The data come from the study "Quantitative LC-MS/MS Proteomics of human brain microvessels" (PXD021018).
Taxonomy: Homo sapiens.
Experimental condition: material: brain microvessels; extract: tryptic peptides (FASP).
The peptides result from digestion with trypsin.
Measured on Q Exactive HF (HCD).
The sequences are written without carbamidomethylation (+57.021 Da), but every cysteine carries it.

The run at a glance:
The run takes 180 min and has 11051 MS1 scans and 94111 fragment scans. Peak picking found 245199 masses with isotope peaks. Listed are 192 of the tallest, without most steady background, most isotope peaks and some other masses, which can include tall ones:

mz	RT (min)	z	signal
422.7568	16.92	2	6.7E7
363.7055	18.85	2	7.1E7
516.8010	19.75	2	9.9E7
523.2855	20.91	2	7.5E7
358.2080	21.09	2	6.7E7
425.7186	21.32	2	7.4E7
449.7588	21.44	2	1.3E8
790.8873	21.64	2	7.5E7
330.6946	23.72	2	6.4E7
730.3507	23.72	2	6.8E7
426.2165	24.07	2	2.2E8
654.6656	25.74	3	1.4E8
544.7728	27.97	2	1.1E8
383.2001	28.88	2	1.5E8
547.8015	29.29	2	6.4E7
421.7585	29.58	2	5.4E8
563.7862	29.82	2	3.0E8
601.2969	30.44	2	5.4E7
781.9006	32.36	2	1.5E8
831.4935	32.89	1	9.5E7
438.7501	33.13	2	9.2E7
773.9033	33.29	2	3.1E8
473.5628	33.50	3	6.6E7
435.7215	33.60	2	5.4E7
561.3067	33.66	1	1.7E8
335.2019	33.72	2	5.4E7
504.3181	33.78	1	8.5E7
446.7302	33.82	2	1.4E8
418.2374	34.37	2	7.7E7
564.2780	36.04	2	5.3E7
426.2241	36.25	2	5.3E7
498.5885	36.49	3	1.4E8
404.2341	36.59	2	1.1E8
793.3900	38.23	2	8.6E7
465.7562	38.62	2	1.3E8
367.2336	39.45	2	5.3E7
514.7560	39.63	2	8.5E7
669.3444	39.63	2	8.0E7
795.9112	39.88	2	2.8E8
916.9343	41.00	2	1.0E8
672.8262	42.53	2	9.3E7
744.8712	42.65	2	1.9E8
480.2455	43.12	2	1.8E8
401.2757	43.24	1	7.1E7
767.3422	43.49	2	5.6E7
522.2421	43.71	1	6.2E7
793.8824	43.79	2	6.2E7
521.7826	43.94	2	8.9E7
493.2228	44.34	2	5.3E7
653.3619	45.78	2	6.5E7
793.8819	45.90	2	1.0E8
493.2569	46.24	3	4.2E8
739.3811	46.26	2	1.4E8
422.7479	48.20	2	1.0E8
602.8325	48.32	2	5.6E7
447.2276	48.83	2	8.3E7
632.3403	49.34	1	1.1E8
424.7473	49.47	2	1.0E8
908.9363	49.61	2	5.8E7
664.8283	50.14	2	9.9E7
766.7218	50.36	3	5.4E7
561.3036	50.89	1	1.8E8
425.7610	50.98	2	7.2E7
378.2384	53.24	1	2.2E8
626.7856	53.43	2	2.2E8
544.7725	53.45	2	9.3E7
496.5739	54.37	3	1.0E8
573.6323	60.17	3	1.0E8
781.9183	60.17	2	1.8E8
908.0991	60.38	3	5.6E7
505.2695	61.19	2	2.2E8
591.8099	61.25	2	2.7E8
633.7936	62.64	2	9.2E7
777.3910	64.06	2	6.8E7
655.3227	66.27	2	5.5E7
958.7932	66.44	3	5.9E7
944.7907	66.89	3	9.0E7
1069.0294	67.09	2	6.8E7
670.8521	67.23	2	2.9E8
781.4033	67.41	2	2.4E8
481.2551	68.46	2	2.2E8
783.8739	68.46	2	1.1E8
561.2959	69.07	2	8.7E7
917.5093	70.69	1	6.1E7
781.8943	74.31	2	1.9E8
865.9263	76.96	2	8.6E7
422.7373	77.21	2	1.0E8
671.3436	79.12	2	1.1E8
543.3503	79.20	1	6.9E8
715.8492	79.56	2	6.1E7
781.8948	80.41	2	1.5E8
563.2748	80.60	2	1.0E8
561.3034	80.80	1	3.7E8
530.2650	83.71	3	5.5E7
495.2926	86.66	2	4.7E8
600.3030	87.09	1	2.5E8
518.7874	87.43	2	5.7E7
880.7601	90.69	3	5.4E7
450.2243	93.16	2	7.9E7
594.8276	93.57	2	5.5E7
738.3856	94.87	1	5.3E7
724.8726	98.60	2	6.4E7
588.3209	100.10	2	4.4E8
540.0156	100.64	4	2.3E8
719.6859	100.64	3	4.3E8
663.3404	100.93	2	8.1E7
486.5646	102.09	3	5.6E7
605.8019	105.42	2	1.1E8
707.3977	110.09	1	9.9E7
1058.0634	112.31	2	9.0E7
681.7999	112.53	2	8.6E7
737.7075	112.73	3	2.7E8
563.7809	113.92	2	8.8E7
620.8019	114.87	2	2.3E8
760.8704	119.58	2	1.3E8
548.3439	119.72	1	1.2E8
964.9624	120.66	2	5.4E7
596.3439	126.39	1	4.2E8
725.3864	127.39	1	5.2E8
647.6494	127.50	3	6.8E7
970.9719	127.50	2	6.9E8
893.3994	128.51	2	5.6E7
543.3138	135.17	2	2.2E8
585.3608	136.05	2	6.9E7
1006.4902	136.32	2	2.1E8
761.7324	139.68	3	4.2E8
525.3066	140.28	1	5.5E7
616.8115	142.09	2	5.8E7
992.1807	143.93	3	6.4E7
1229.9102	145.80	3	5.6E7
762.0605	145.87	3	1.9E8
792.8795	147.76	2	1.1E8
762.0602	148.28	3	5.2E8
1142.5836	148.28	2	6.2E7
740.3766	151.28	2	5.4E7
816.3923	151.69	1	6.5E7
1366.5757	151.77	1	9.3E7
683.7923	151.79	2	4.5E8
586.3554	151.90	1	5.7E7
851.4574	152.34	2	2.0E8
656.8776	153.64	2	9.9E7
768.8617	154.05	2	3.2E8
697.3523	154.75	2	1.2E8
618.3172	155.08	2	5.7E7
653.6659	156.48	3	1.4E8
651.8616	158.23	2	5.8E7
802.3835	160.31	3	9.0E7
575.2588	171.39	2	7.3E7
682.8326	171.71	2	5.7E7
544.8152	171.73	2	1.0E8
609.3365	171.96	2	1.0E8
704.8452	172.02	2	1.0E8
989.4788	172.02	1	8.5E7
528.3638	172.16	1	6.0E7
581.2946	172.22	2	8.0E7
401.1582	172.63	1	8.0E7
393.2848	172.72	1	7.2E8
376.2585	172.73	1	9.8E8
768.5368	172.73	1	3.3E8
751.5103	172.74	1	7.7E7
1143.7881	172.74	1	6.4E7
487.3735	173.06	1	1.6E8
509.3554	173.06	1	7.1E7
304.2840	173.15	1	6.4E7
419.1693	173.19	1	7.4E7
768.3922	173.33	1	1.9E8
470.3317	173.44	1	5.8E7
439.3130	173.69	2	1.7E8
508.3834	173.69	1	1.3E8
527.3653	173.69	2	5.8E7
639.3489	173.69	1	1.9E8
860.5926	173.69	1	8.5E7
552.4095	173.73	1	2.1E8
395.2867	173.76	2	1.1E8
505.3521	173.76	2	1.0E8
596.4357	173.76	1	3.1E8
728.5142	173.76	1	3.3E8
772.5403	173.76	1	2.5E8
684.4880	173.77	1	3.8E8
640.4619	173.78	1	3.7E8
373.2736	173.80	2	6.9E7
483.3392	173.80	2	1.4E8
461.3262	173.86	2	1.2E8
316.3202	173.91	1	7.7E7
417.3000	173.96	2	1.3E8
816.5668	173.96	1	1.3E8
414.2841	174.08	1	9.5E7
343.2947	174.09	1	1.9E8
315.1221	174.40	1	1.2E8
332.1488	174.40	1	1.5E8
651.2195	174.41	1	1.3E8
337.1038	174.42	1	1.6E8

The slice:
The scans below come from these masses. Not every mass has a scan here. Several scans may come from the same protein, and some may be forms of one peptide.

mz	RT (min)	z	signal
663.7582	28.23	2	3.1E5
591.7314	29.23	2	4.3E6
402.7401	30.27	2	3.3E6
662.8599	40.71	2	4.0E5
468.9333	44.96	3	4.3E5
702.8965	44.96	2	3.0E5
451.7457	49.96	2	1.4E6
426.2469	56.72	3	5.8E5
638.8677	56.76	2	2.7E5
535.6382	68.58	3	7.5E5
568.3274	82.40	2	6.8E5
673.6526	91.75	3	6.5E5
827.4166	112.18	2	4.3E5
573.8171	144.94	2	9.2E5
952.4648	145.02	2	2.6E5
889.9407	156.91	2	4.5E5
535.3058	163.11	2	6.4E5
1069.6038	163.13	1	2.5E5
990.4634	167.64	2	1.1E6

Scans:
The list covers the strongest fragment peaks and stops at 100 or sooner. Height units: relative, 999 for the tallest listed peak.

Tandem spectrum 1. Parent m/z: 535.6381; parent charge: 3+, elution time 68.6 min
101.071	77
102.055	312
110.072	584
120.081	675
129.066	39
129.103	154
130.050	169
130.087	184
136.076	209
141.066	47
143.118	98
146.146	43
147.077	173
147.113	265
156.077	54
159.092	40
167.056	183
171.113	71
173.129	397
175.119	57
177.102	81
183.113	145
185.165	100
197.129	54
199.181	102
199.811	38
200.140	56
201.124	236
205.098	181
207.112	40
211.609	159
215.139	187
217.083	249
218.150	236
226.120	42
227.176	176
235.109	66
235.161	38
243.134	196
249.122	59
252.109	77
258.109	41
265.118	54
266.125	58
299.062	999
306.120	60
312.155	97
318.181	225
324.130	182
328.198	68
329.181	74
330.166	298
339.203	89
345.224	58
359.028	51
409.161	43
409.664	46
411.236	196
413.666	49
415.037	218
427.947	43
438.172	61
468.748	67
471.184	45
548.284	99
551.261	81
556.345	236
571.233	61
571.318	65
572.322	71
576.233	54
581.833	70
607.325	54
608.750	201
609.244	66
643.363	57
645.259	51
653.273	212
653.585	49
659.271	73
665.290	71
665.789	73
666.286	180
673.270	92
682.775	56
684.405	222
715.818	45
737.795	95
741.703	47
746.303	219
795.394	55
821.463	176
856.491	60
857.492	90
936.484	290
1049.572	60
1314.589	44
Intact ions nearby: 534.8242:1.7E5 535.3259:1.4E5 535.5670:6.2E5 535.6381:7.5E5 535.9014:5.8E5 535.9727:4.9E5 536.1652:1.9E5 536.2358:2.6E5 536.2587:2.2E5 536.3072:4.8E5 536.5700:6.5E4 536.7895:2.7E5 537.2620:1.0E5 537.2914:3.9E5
Hits: {"ISEILLDHGAPIQAK": "99%"}
Peak labels: y1 +K 147.113, y2 +A 218.150, y7 684.405, y8 +H 821.463, y8 2+ 411.236, y9 +D 936.484, y9 2+ 468.748, y11 2+ +LL 581.833, b2 +IS 201.124, b3 +E 330.166, b10 1049.572, y1-H2O 129.103, y1-NH3 130.087, y2-H2O 200.140, y3-H2O 328.198, y3-NH3 329.181, b2-H2O 183.113, b3-H2O 312.155, a2 173.129, int. GAP 226.120, int. HGA 266.125, int. PIQ 339.203, immonium Q 101.071, immonium E 102.055, immonium H 110.072

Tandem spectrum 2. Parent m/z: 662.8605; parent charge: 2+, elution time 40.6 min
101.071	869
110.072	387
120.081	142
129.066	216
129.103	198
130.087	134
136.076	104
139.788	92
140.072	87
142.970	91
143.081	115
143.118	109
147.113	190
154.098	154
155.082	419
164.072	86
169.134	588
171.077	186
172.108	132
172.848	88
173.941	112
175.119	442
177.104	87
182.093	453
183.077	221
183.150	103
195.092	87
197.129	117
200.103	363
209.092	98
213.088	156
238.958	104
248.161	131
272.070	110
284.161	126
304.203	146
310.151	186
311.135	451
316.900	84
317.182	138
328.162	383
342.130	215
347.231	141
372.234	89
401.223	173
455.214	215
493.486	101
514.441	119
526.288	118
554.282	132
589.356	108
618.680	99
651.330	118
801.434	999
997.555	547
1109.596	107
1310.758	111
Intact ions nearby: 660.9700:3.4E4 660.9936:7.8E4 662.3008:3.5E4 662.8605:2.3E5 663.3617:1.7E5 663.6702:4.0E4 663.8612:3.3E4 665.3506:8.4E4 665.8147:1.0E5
Hits: {"QAQPVPDELVTK": "99%"}
Peak labels: y1 +K 147.113, y2 +T 248.161, y3 +V 347.231, y5 +EL 589.356, y7 +PD 801.434, y7 2+ 401.223, y9 +PV 997.555, b2 +QA 200.103, b3 +Q 328.162, y1-H2O 129.103, y1-NH3 130.087, b2-H2O 182.093, b2-NH3 183.077, b3-H2O 310.151, b3-NH3 311.135, a1 101.071, a2 172.108, int. PV-CO 169.134, int. PV 197.129, int. PD 213.088, int. PDE 342.130, int. PDEL 455.214, int. PDELV 554.282

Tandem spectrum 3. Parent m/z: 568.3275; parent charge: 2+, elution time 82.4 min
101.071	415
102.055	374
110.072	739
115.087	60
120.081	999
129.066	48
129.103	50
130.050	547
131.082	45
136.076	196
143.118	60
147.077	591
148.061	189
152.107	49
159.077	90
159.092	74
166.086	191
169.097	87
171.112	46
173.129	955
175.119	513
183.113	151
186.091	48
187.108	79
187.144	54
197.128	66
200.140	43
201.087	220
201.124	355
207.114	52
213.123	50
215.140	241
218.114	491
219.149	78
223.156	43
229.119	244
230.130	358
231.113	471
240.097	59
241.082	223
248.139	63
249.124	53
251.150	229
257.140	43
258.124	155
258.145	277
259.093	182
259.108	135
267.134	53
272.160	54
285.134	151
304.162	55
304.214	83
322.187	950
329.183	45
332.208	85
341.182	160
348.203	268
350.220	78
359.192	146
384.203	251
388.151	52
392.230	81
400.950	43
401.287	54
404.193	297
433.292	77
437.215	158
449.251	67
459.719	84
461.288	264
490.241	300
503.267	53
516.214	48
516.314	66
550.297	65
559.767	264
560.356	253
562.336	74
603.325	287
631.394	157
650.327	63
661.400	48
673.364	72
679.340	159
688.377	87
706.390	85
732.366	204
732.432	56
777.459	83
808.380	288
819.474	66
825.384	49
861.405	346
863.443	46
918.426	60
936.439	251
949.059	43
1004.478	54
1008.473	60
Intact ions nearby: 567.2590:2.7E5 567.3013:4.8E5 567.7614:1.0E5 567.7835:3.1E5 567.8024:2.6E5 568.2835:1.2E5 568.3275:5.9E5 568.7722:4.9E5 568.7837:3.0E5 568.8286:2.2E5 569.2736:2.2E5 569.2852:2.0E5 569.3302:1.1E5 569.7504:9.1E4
Hits: {"SGLTPLHLVAQ": "98%"}
Peak labels: y1 +Q 147.077, y2 +A 218.114, y7 777.459, b3 +SGL 258.145, b4 +T 359.192, b7 +PLH 706.390, b8 +L 819.474, y1-H2O 129.066, y1-NH3 130.050, y2-NH3 201.087, y5-NH3 550.297, b4-H2O 341.182, b7-H2O 688.377, immonium Q 101.071, immonium H 110.072

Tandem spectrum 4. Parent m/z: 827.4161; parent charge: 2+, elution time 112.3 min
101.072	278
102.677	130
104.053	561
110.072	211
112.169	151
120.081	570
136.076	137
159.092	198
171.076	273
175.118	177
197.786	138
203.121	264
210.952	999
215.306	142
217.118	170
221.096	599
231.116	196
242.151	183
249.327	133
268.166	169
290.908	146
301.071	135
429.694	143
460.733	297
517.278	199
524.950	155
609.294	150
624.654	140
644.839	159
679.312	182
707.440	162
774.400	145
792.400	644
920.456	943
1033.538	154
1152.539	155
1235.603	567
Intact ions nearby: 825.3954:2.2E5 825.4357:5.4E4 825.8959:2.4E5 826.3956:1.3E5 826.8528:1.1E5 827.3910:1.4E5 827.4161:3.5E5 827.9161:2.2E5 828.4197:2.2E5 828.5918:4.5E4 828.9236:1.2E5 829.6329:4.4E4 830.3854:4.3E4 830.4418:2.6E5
Hits: {"VQHQDALQISDVVMA": "85%"}
Peak labels: y2 +MA 221.096, b6 679.312, b7 +L 792.400, b8 +Q 920.456, b8 2+ 460.733, b9 +I 1033.538, b9 2+ 517.278, b11 +SD 1235.603, b7-H2O 774.400, b11-H2O 2+ 609.294, int. VM-CO 203.121, int. VM 231.116, int. LQ 242.151, immonium Q 101.072, immonium M 104.053, immonium H 110.072

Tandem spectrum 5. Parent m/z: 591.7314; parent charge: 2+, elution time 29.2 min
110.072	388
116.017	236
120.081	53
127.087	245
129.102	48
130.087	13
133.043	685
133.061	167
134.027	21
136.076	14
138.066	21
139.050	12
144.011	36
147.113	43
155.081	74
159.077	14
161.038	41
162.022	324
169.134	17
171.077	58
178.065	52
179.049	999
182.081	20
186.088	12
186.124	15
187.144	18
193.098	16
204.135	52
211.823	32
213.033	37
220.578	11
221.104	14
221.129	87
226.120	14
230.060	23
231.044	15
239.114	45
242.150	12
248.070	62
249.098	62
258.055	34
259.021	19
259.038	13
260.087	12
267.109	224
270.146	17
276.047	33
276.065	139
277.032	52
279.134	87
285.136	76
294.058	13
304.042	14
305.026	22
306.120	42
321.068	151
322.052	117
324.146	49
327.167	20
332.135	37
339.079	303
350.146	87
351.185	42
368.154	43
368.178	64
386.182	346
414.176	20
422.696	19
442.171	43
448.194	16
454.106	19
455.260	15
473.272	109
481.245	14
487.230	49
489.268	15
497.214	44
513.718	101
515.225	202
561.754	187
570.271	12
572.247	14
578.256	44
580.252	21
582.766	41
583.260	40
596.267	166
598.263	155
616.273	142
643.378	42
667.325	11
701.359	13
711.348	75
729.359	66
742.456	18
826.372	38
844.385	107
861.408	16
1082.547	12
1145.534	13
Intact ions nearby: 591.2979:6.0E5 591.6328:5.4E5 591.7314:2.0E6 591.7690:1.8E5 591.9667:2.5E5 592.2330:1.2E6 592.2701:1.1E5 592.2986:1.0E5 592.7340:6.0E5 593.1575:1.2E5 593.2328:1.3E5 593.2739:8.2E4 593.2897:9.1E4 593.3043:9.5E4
Hits: {"TFHETLDCC": "98%"}
Peak labels: y1 +C 179.049, y2 +C 339.079, y3 +D 454.106, b3 +TFH 386.182, b4 +E 515.225, b5 +T 616.273, b6 +L 729.359, b7 +D 844.385, b7 2+ 422.696, y1-H2O 161.038, y2-H2O 321.068, b4-H2O 497.214, b5-H2O 598.263, b6-H2O 711.348, b7-H2O 826.372, a2 221.129, a4 487.230, a6 701.359, int. HET-H2O 350.146, int. HET 368.154, int. FHE 414.176, int. HETL 481.245, immonium H 110.072, immonium F 120.081, immonium C(cam) 133.043

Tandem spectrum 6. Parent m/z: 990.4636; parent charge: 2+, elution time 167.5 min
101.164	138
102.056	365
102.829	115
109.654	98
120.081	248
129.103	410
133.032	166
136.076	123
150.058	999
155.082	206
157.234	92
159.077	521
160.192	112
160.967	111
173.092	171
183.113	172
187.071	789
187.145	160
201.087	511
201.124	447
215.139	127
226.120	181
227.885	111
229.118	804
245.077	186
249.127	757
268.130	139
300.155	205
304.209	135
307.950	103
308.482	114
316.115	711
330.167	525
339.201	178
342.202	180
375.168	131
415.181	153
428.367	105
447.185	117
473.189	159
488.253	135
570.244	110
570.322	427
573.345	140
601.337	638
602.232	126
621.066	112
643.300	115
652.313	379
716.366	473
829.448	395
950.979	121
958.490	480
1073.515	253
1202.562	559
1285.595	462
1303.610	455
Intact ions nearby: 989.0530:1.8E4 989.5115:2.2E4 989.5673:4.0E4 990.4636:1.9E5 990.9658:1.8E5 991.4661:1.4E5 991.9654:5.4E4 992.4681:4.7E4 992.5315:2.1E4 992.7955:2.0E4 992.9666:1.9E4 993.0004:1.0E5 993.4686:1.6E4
Hits: {"KMDLIDLEDETIDAEVM": "99%"}
Peak labels: y1 +M 150.058, y2 +V 249.127, b3 +KMD 375.168, b4 +L 488.253, b5 +I 601.337, b6 +D 716.366, b7 +L 829.448, b8 +E 958.490, b9 +D 1073.515, b10 +E 1202.562, b11 +T 1303.610, b11 2+ 652.313, b11-H2O 1285.595, b11-H2O 2+ 643.300, a5 573.345, int. IDA 300.155, int. DAE 316.115, int. TID 330.167, int. DLI 342.202, int. DAEV 415.181, int. DLED 473.189, immonium E 102.056

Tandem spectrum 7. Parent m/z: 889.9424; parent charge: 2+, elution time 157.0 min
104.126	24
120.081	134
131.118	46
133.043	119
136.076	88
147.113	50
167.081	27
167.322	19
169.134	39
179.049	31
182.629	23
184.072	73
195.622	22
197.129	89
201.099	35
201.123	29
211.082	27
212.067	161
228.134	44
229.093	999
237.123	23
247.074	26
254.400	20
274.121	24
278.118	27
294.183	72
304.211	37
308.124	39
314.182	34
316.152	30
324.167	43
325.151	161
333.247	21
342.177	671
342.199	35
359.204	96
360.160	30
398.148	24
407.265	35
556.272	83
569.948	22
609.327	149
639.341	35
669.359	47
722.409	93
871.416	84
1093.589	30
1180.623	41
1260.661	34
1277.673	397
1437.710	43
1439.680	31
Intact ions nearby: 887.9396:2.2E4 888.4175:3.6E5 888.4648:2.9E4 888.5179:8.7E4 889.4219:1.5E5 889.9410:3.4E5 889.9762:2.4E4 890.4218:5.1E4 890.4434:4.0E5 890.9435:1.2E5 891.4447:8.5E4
Hits: {"NNLCPSGSNIISN(deam)LFK": "95%"}
Peak labels: y1 +K 147.113, y2 +F 294.183, y3 +L 407.265, y5 +SN(deam) 609.327, y6 +I 722.409, y10 1093.589, y11 +S 1180.623, y12 +P 1277.673, y12 2+ 639.341, y13 +C 1437.710, b2 +NN 229.093, b3 +L 342.177, b2-H2O 211.082, b2-NH3 212.067, b3-H2O 324.167, b3-NH3 325.151, a2 201.099, a3 314.182, int. IS 201.123, int. NL 228.134, int. LC 274.121, int. ISN(deam) 316.152, int. PSGSNI 556.272, immonium F 120.081, immonium C(cam) 133.043

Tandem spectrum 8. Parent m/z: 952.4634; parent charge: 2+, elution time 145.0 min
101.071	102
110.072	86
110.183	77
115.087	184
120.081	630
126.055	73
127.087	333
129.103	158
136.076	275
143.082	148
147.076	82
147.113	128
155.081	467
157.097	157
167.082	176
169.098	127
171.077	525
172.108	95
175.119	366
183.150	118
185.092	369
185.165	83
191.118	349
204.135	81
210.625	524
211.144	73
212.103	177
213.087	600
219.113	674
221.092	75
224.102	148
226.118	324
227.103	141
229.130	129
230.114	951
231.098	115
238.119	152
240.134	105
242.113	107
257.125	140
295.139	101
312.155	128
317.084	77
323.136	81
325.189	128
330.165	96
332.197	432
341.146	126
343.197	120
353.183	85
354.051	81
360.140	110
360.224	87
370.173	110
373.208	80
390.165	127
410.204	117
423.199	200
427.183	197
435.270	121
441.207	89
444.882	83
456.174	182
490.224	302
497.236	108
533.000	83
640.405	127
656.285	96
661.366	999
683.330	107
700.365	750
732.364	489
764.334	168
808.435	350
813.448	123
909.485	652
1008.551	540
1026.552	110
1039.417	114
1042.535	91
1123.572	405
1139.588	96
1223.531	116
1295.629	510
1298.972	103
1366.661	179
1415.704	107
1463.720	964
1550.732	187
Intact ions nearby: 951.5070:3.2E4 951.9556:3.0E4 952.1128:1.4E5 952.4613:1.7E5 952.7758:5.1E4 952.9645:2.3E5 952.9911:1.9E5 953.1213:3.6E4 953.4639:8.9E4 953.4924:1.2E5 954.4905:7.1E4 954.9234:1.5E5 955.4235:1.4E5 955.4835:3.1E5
Hits: {"AGAGPSPAGDDVTFPEFLR": "99%"}
Peak labels: y1 +R 175.119, y3 +FL 435.270, y5 +PE 661.366, y6 +F 808.435, y7 +T 909.485, y8 +V 1008.551, y9 +D 1123.572, y11 +GD 1295.629, y12 +A 1366.661, y13 +P 1463.720, y13 2+ 732.364, y14 +S 1550.732, b4 257.125, b6 +PS 441.207, b6-H2O 423.199, a2 101.071, a3 172.108, a4 229.130, int. GPS-H2O 224.102, int. AGP 226.118, int. GPS 242.113, int. PAGD 341.146, int. PSPA 353.183, int. PSPAG 410.204, int. PAGDD 456.174, immonium F 120.081

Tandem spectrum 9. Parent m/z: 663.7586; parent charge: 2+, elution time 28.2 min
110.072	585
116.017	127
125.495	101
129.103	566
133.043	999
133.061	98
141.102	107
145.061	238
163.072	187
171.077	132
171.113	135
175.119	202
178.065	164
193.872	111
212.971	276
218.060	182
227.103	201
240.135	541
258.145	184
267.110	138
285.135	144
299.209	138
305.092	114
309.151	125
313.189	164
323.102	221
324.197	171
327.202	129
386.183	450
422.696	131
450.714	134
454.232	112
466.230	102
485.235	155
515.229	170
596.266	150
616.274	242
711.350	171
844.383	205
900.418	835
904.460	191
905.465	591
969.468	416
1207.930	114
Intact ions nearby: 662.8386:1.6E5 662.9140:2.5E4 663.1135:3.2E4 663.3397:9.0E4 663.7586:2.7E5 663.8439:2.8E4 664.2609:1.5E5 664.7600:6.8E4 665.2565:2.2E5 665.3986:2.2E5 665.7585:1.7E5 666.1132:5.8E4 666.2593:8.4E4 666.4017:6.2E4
Relative to scan 5, the neutral mass is about 144.05 Da heavier. Recurring here: scan 5's b3, b4, b5, b7 and b7 2+. Moved by the same mass: that scan's y1 to 323.102 (y3 here).
Hits: {"TFHETLDCCGS": "99%"}
Peak labels: y2 +GS 163.072, y3 +C 323.102, b3 +TFH 386.183, b4 +E 515.229, b5 +T 616.274, b7 +LD 844.383, b7 2+ 422.696, y2-H2O 145.061, y3-H2O 305.092, b6-H2O 711.350, immonium H 110.072, immonium C(cam) 133.043

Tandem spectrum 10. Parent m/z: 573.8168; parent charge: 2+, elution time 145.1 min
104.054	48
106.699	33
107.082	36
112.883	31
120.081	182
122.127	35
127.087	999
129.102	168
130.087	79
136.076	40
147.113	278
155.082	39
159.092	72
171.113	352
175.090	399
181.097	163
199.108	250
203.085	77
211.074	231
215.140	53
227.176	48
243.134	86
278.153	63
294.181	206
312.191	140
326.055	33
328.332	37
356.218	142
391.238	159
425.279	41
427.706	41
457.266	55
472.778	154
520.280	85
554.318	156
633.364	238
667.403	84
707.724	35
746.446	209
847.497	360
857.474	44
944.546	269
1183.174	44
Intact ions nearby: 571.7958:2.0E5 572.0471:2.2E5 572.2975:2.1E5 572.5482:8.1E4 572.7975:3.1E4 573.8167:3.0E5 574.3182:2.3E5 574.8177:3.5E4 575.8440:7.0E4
Hits: {"AMPTLIELMK": "99%"}
Peak labels: y1 +K 147.113, y2 +M 278.153, y3 +L 391.238, y4 +E 520.280, y5 +I 633.364, y6 +L 746.446, y7 +T 847.497, y8 +P 944.546, y8 2+ 472.778, b2 +AM 203.085, y1-H2O 129.102, y1-NH3 130.087, a2 175.090, int. PTL-H2O 294.181, int. PTL 312.191, int. LIE 356.218, int. PTLI 425.279, int. TLIE 457.266, int. PTLIE 554.318, int. PTLIEL 667.403, immonium M 104.054

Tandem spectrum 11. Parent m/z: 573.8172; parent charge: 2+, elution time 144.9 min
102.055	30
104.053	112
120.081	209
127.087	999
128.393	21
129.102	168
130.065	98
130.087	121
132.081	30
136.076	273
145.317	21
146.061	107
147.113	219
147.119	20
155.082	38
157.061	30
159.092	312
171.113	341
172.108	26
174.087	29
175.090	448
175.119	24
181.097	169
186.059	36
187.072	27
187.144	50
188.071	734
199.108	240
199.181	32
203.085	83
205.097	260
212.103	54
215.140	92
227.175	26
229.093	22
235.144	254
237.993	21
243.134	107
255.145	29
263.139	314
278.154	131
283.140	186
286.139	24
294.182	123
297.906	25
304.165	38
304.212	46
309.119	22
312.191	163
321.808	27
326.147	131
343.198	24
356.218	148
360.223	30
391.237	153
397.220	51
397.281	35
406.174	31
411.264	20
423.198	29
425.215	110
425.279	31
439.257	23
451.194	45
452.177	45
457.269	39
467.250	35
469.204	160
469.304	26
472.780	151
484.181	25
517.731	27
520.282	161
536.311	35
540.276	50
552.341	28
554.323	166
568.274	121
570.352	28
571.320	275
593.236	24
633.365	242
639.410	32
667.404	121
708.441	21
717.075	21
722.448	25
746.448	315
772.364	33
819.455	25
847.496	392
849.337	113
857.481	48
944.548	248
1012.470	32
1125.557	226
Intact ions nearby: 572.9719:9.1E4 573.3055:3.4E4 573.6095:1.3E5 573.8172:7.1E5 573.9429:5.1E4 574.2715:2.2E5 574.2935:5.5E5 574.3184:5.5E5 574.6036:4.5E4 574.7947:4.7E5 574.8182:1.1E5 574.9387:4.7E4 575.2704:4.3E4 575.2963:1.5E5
Same precursor as scan 10 and at about the same time. Shared peaks include that scan's y2, y3, y4, y5, y6, y7, y8 and y8 2+.
Hits: {"AMPTLIELMK": "99%"}
Peak labels: y1 +K 147.113, y2 +M 278.154, y3 +L 391.237, y4 +E 520.282, y5 +I 633.365, y6 +L 746.448, y7 +T 847.496, y8 +P 944.548, y8 2+ 472.780, b2 +AM 203.085, y1-H2O 129.102, y1-NH3 130.087, a2 175.090, int. PTL-H2O 294.182, int. PTL 312.191, int. LIE 356.218, int. PTLI 425.279, int. TLIE 457.269, int. LIEL 469.304, int. PTLIE 554.323, int. PTLIEL 667.404, immonium E 102.055, immonium M 104.053

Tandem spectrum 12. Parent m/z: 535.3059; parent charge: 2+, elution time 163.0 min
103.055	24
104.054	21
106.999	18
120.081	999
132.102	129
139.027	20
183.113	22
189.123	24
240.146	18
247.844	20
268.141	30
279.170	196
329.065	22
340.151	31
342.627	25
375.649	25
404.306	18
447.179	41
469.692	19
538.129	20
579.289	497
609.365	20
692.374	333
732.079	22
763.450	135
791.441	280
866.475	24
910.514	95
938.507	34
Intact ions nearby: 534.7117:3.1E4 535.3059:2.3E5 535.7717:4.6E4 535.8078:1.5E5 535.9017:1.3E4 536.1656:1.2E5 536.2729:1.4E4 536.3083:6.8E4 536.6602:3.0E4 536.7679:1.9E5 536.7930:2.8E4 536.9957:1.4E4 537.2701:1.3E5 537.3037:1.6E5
Hits: {"SRATYLVFL": "95%"}
Peak labels: y1 +L 132.102, y2 +F 279.170, b5 579.289, b6 +L 692.374, b7 +V 791.441, b8 +F 938.507, a7 763.450, a8 910.514, immonium F 120.081

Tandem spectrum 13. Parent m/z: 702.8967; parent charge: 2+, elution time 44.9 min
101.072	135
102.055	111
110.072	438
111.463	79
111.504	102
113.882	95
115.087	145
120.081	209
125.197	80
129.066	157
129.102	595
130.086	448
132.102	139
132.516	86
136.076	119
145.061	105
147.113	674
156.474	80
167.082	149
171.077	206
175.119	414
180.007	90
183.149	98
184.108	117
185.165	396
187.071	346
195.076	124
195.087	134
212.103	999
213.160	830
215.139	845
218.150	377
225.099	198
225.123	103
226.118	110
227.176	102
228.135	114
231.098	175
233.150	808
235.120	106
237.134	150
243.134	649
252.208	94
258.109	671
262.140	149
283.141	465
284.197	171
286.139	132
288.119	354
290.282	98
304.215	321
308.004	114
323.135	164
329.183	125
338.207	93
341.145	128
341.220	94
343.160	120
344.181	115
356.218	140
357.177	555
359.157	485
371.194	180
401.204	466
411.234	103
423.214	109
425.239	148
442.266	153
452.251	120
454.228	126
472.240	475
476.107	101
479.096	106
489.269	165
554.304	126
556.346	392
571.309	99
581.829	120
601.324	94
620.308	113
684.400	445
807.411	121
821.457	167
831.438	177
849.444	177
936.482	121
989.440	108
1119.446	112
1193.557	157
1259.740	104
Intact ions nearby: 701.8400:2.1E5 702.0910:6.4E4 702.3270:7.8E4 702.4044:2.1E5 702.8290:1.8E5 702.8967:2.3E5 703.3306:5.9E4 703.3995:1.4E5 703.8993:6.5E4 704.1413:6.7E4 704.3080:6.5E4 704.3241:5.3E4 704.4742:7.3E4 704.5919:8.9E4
Relative to scan 1, this peptide measures about 200.11 Da lighter. Recurring here: that scan's y1, y2, y7, y8, y8 2+, y9 and y11 2+. Moved by the same mass: scan 1's b10 to 849.444 (b8 here).
Hits: {"EILLDHGAPIQAK": "99%"}
Peak labels: y1 +K 147.113, y2 +A 218.150, y5 +PIQ 556.346, y7 +GA 684.400, y8 +H 821.457, y8 2+ 411.234, y9 +D 936.482, y11 2+ +LL 581.829, b2 +EI 243.134, b3 +L 356.218, b8 849.444, y1-H2O 129.102, y1-NH3 130.086, y3-NH3 329.183, y4-NH3 442.266, b2-H2O 225.123, b3-H2O 338.207, b8-H2O 831.438, a1 102.055, a2 215.139, int. GAP 226.118, immonium Q 101.072, immonium H 110.072

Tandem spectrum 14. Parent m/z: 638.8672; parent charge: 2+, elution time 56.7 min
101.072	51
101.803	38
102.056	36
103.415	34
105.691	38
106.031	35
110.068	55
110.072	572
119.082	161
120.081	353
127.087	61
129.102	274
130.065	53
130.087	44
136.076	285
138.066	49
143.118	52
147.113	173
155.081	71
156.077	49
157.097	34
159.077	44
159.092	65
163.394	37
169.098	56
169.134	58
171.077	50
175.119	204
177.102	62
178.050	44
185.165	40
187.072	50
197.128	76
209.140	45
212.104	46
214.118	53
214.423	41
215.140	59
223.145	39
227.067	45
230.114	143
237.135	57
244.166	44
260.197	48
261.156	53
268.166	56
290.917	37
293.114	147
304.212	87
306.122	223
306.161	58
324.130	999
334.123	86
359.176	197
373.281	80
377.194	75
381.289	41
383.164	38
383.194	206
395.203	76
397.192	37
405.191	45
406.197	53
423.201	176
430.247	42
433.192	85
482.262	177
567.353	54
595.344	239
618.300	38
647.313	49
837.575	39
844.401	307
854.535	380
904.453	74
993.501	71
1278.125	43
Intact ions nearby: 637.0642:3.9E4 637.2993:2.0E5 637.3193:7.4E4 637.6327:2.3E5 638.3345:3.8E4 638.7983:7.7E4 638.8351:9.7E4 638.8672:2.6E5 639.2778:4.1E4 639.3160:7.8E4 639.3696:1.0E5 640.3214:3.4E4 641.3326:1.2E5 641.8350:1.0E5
Hits: {"EGHVPVADVLIK": "99%"}
Peak labels: y1 +K 147.113, y2 +I 260.197, y3 +L 373.281, y8 854.535, b2 +EG 187.072, b3 +H 324.130, b4 +V 423.201, b9 904.453, y1-H2O 129.102, y1-NH3 130.087, b3-H2O 306.122, b4-H2O 405.191, a1 102.056, a2 159.077, a4 395.203, int. PVA 268.166, int. PVAD 383.194, int. PVADV 482.262, int. PVADVL 595.344, immonium H 110.072

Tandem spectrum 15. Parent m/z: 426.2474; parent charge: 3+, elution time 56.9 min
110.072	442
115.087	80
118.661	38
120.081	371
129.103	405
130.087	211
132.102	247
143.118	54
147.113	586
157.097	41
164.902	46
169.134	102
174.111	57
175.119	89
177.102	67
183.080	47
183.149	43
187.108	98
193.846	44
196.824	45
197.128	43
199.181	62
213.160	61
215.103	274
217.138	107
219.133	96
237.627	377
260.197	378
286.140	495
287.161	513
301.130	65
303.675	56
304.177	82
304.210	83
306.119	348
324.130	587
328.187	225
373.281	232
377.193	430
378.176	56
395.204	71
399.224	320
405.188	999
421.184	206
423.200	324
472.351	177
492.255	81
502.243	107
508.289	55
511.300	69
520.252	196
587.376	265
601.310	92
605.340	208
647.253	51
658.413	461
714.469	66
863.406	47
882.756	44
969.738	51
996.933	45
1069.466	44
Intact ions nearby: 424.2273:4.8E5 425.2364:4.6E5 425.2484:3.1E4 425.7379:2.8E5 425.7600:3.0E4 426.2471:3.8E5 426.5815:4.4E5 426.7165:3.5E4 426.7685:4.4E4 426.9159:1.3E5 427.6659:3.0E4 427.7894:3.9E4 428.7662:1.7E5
The same neutral mass as scan 14, at another charge and at about the same time. Recurring here: that scan's b3, b4, y1, y2 and y3.
Hits: {"EGHVPVADVLIK": "99%"}
Peak labels: y1 +K 147.113, y2 +I 260.197, y3 +L 373.281, y4 +V 472.351, y5 +D 587.376, y6 +A 658.413, b3 +EGH 324.130, b4 +V 423.200, b5 +P 520.252, y1-H2O 129.103, y1-NH3 130.087, b3-H2O 306.119, b4-H2O 405.188, b5-H2O 502.243, b6-H2O 601.310, a4 395.204, a5 492.255, int. VP-CO 169.134, int. DV-CO 187.108, int. VP 197.128, int. VL 213.160, int. DV 215.103, int. VAD 286.140, int. DVL 328.187, int. ADVL 399.224, immonium H 110.072

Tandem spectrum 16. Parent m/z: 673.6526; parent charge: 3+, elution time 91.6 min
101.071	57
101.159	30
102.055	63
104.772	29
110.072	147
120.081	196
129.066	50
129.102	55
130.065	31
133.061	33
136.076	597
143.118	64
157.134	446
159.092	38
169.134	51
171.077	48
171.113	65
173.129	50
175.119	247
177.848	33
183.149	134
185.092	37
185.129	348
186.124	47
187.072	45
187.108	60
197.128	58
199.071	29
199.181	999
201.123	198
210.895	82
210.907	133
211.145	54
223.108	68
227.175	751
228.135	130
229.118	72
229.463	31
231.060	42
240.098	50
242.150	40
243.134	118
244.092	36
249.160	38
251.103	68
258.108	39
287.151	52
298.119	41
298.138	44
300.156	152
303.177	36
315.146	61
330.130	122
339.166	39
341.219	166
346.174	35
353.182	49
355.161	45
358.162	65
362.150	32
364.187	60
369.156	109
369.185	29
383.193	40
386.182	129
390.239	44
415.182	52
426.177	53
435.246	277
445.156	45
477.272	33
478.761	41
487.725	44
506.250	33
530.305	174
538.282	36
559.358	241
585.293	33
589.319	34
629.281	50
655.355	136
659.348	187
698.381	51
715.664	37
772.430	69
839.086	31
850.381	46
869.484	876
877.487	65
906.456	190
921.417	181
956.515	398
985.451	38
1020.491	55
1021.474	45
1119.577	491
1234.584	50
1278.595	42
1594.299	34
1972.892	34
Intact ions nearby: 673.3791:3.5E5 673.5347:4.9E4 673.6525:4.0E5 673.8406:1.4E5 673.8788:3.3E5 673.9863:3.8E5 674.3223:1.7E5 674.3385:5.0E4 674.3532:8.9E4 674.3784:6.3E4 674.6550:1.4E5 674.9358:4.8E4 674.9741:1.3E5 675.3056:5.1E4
Hits: {"LADDVDLEQVANETHGHVG": "90%"}
Peak labels: y4 369.185, y5 +H 506.250, y8 +NET 850.381, y9 +A 921.417, y10 +V 1020.491, b2 +LA 185.129, b3 +D 300.156, b4 +D 415.182, b6 +VD 629.281, a2 157.134, immonium Q 101.071, immonium E 102.055, immonium H 110.072

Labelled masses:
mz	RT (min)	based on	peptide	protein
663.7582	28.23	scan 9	TFHETLDCCGS	CD81
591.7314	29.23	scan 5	TFHETLDCC	CD81
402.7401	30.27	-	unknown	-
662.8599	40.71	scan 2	QAQPVPDELVTK	ANK1
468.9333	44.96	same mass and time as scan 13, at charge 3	EILLDHGAPIQAK	ANK1
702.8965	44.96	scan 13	EILLDHGAPIQAK	ANK1
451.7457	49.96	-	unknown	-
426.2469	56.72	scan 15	EGHVPVADVLIK	ANK1
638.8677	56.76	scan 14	EGHVPVADVLIK	ANK1
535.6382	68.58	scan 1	ISEILLDHGAPIQAK	ANK1
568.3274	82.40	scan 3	SGLTPLHLVAQ	ANK1
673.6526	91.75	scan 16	LADDVDLEQVANETHGHVG	VCP
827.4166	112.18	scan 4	VQHQDALQISDVVMA	KPNB1
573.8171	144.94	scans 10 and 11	AMPTLIELMK	KPNB1
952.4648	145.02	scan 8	AGAGPSPAGDDVTFPEFLR	CHST14
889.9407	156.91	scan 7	NNLCPSGSNIISN(deam)LFK	CD81
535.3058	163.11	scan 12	SRATYLVFL	LIG3
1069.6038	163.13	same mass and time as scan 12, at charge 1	SRATYLVFL	LIG3
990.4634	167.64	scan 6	KMDLIDLEDETIDAEVM	VCP

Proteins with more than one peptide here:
- Scans 1, 2, 3, 13, 14 and 15: 5 peptides of Ankyrin-1 (ANK1, P16157). These scans cover residues 287-301, 667-689 and 1109-1120 of its 1881 residues.
- Scans 4, 10 and 11: 2 peptides of Importin subunit beta-1 (KPNB1, Q14974). These scans cover residues 409-418 and 595-609 of its 876 residues.
- Scans 5, 7 and 9: 3 peptides of CD81 antigen (CD81, P60033). These scans cover residues 149-159 and 172-187 of its 236 residues.
- Scans 6 and 16: 2 peptides of Transitional endoplasmic reticulum ATPase (VCP, P55072). These scans cover residues 390-408 and 426-442 of its 806 residues.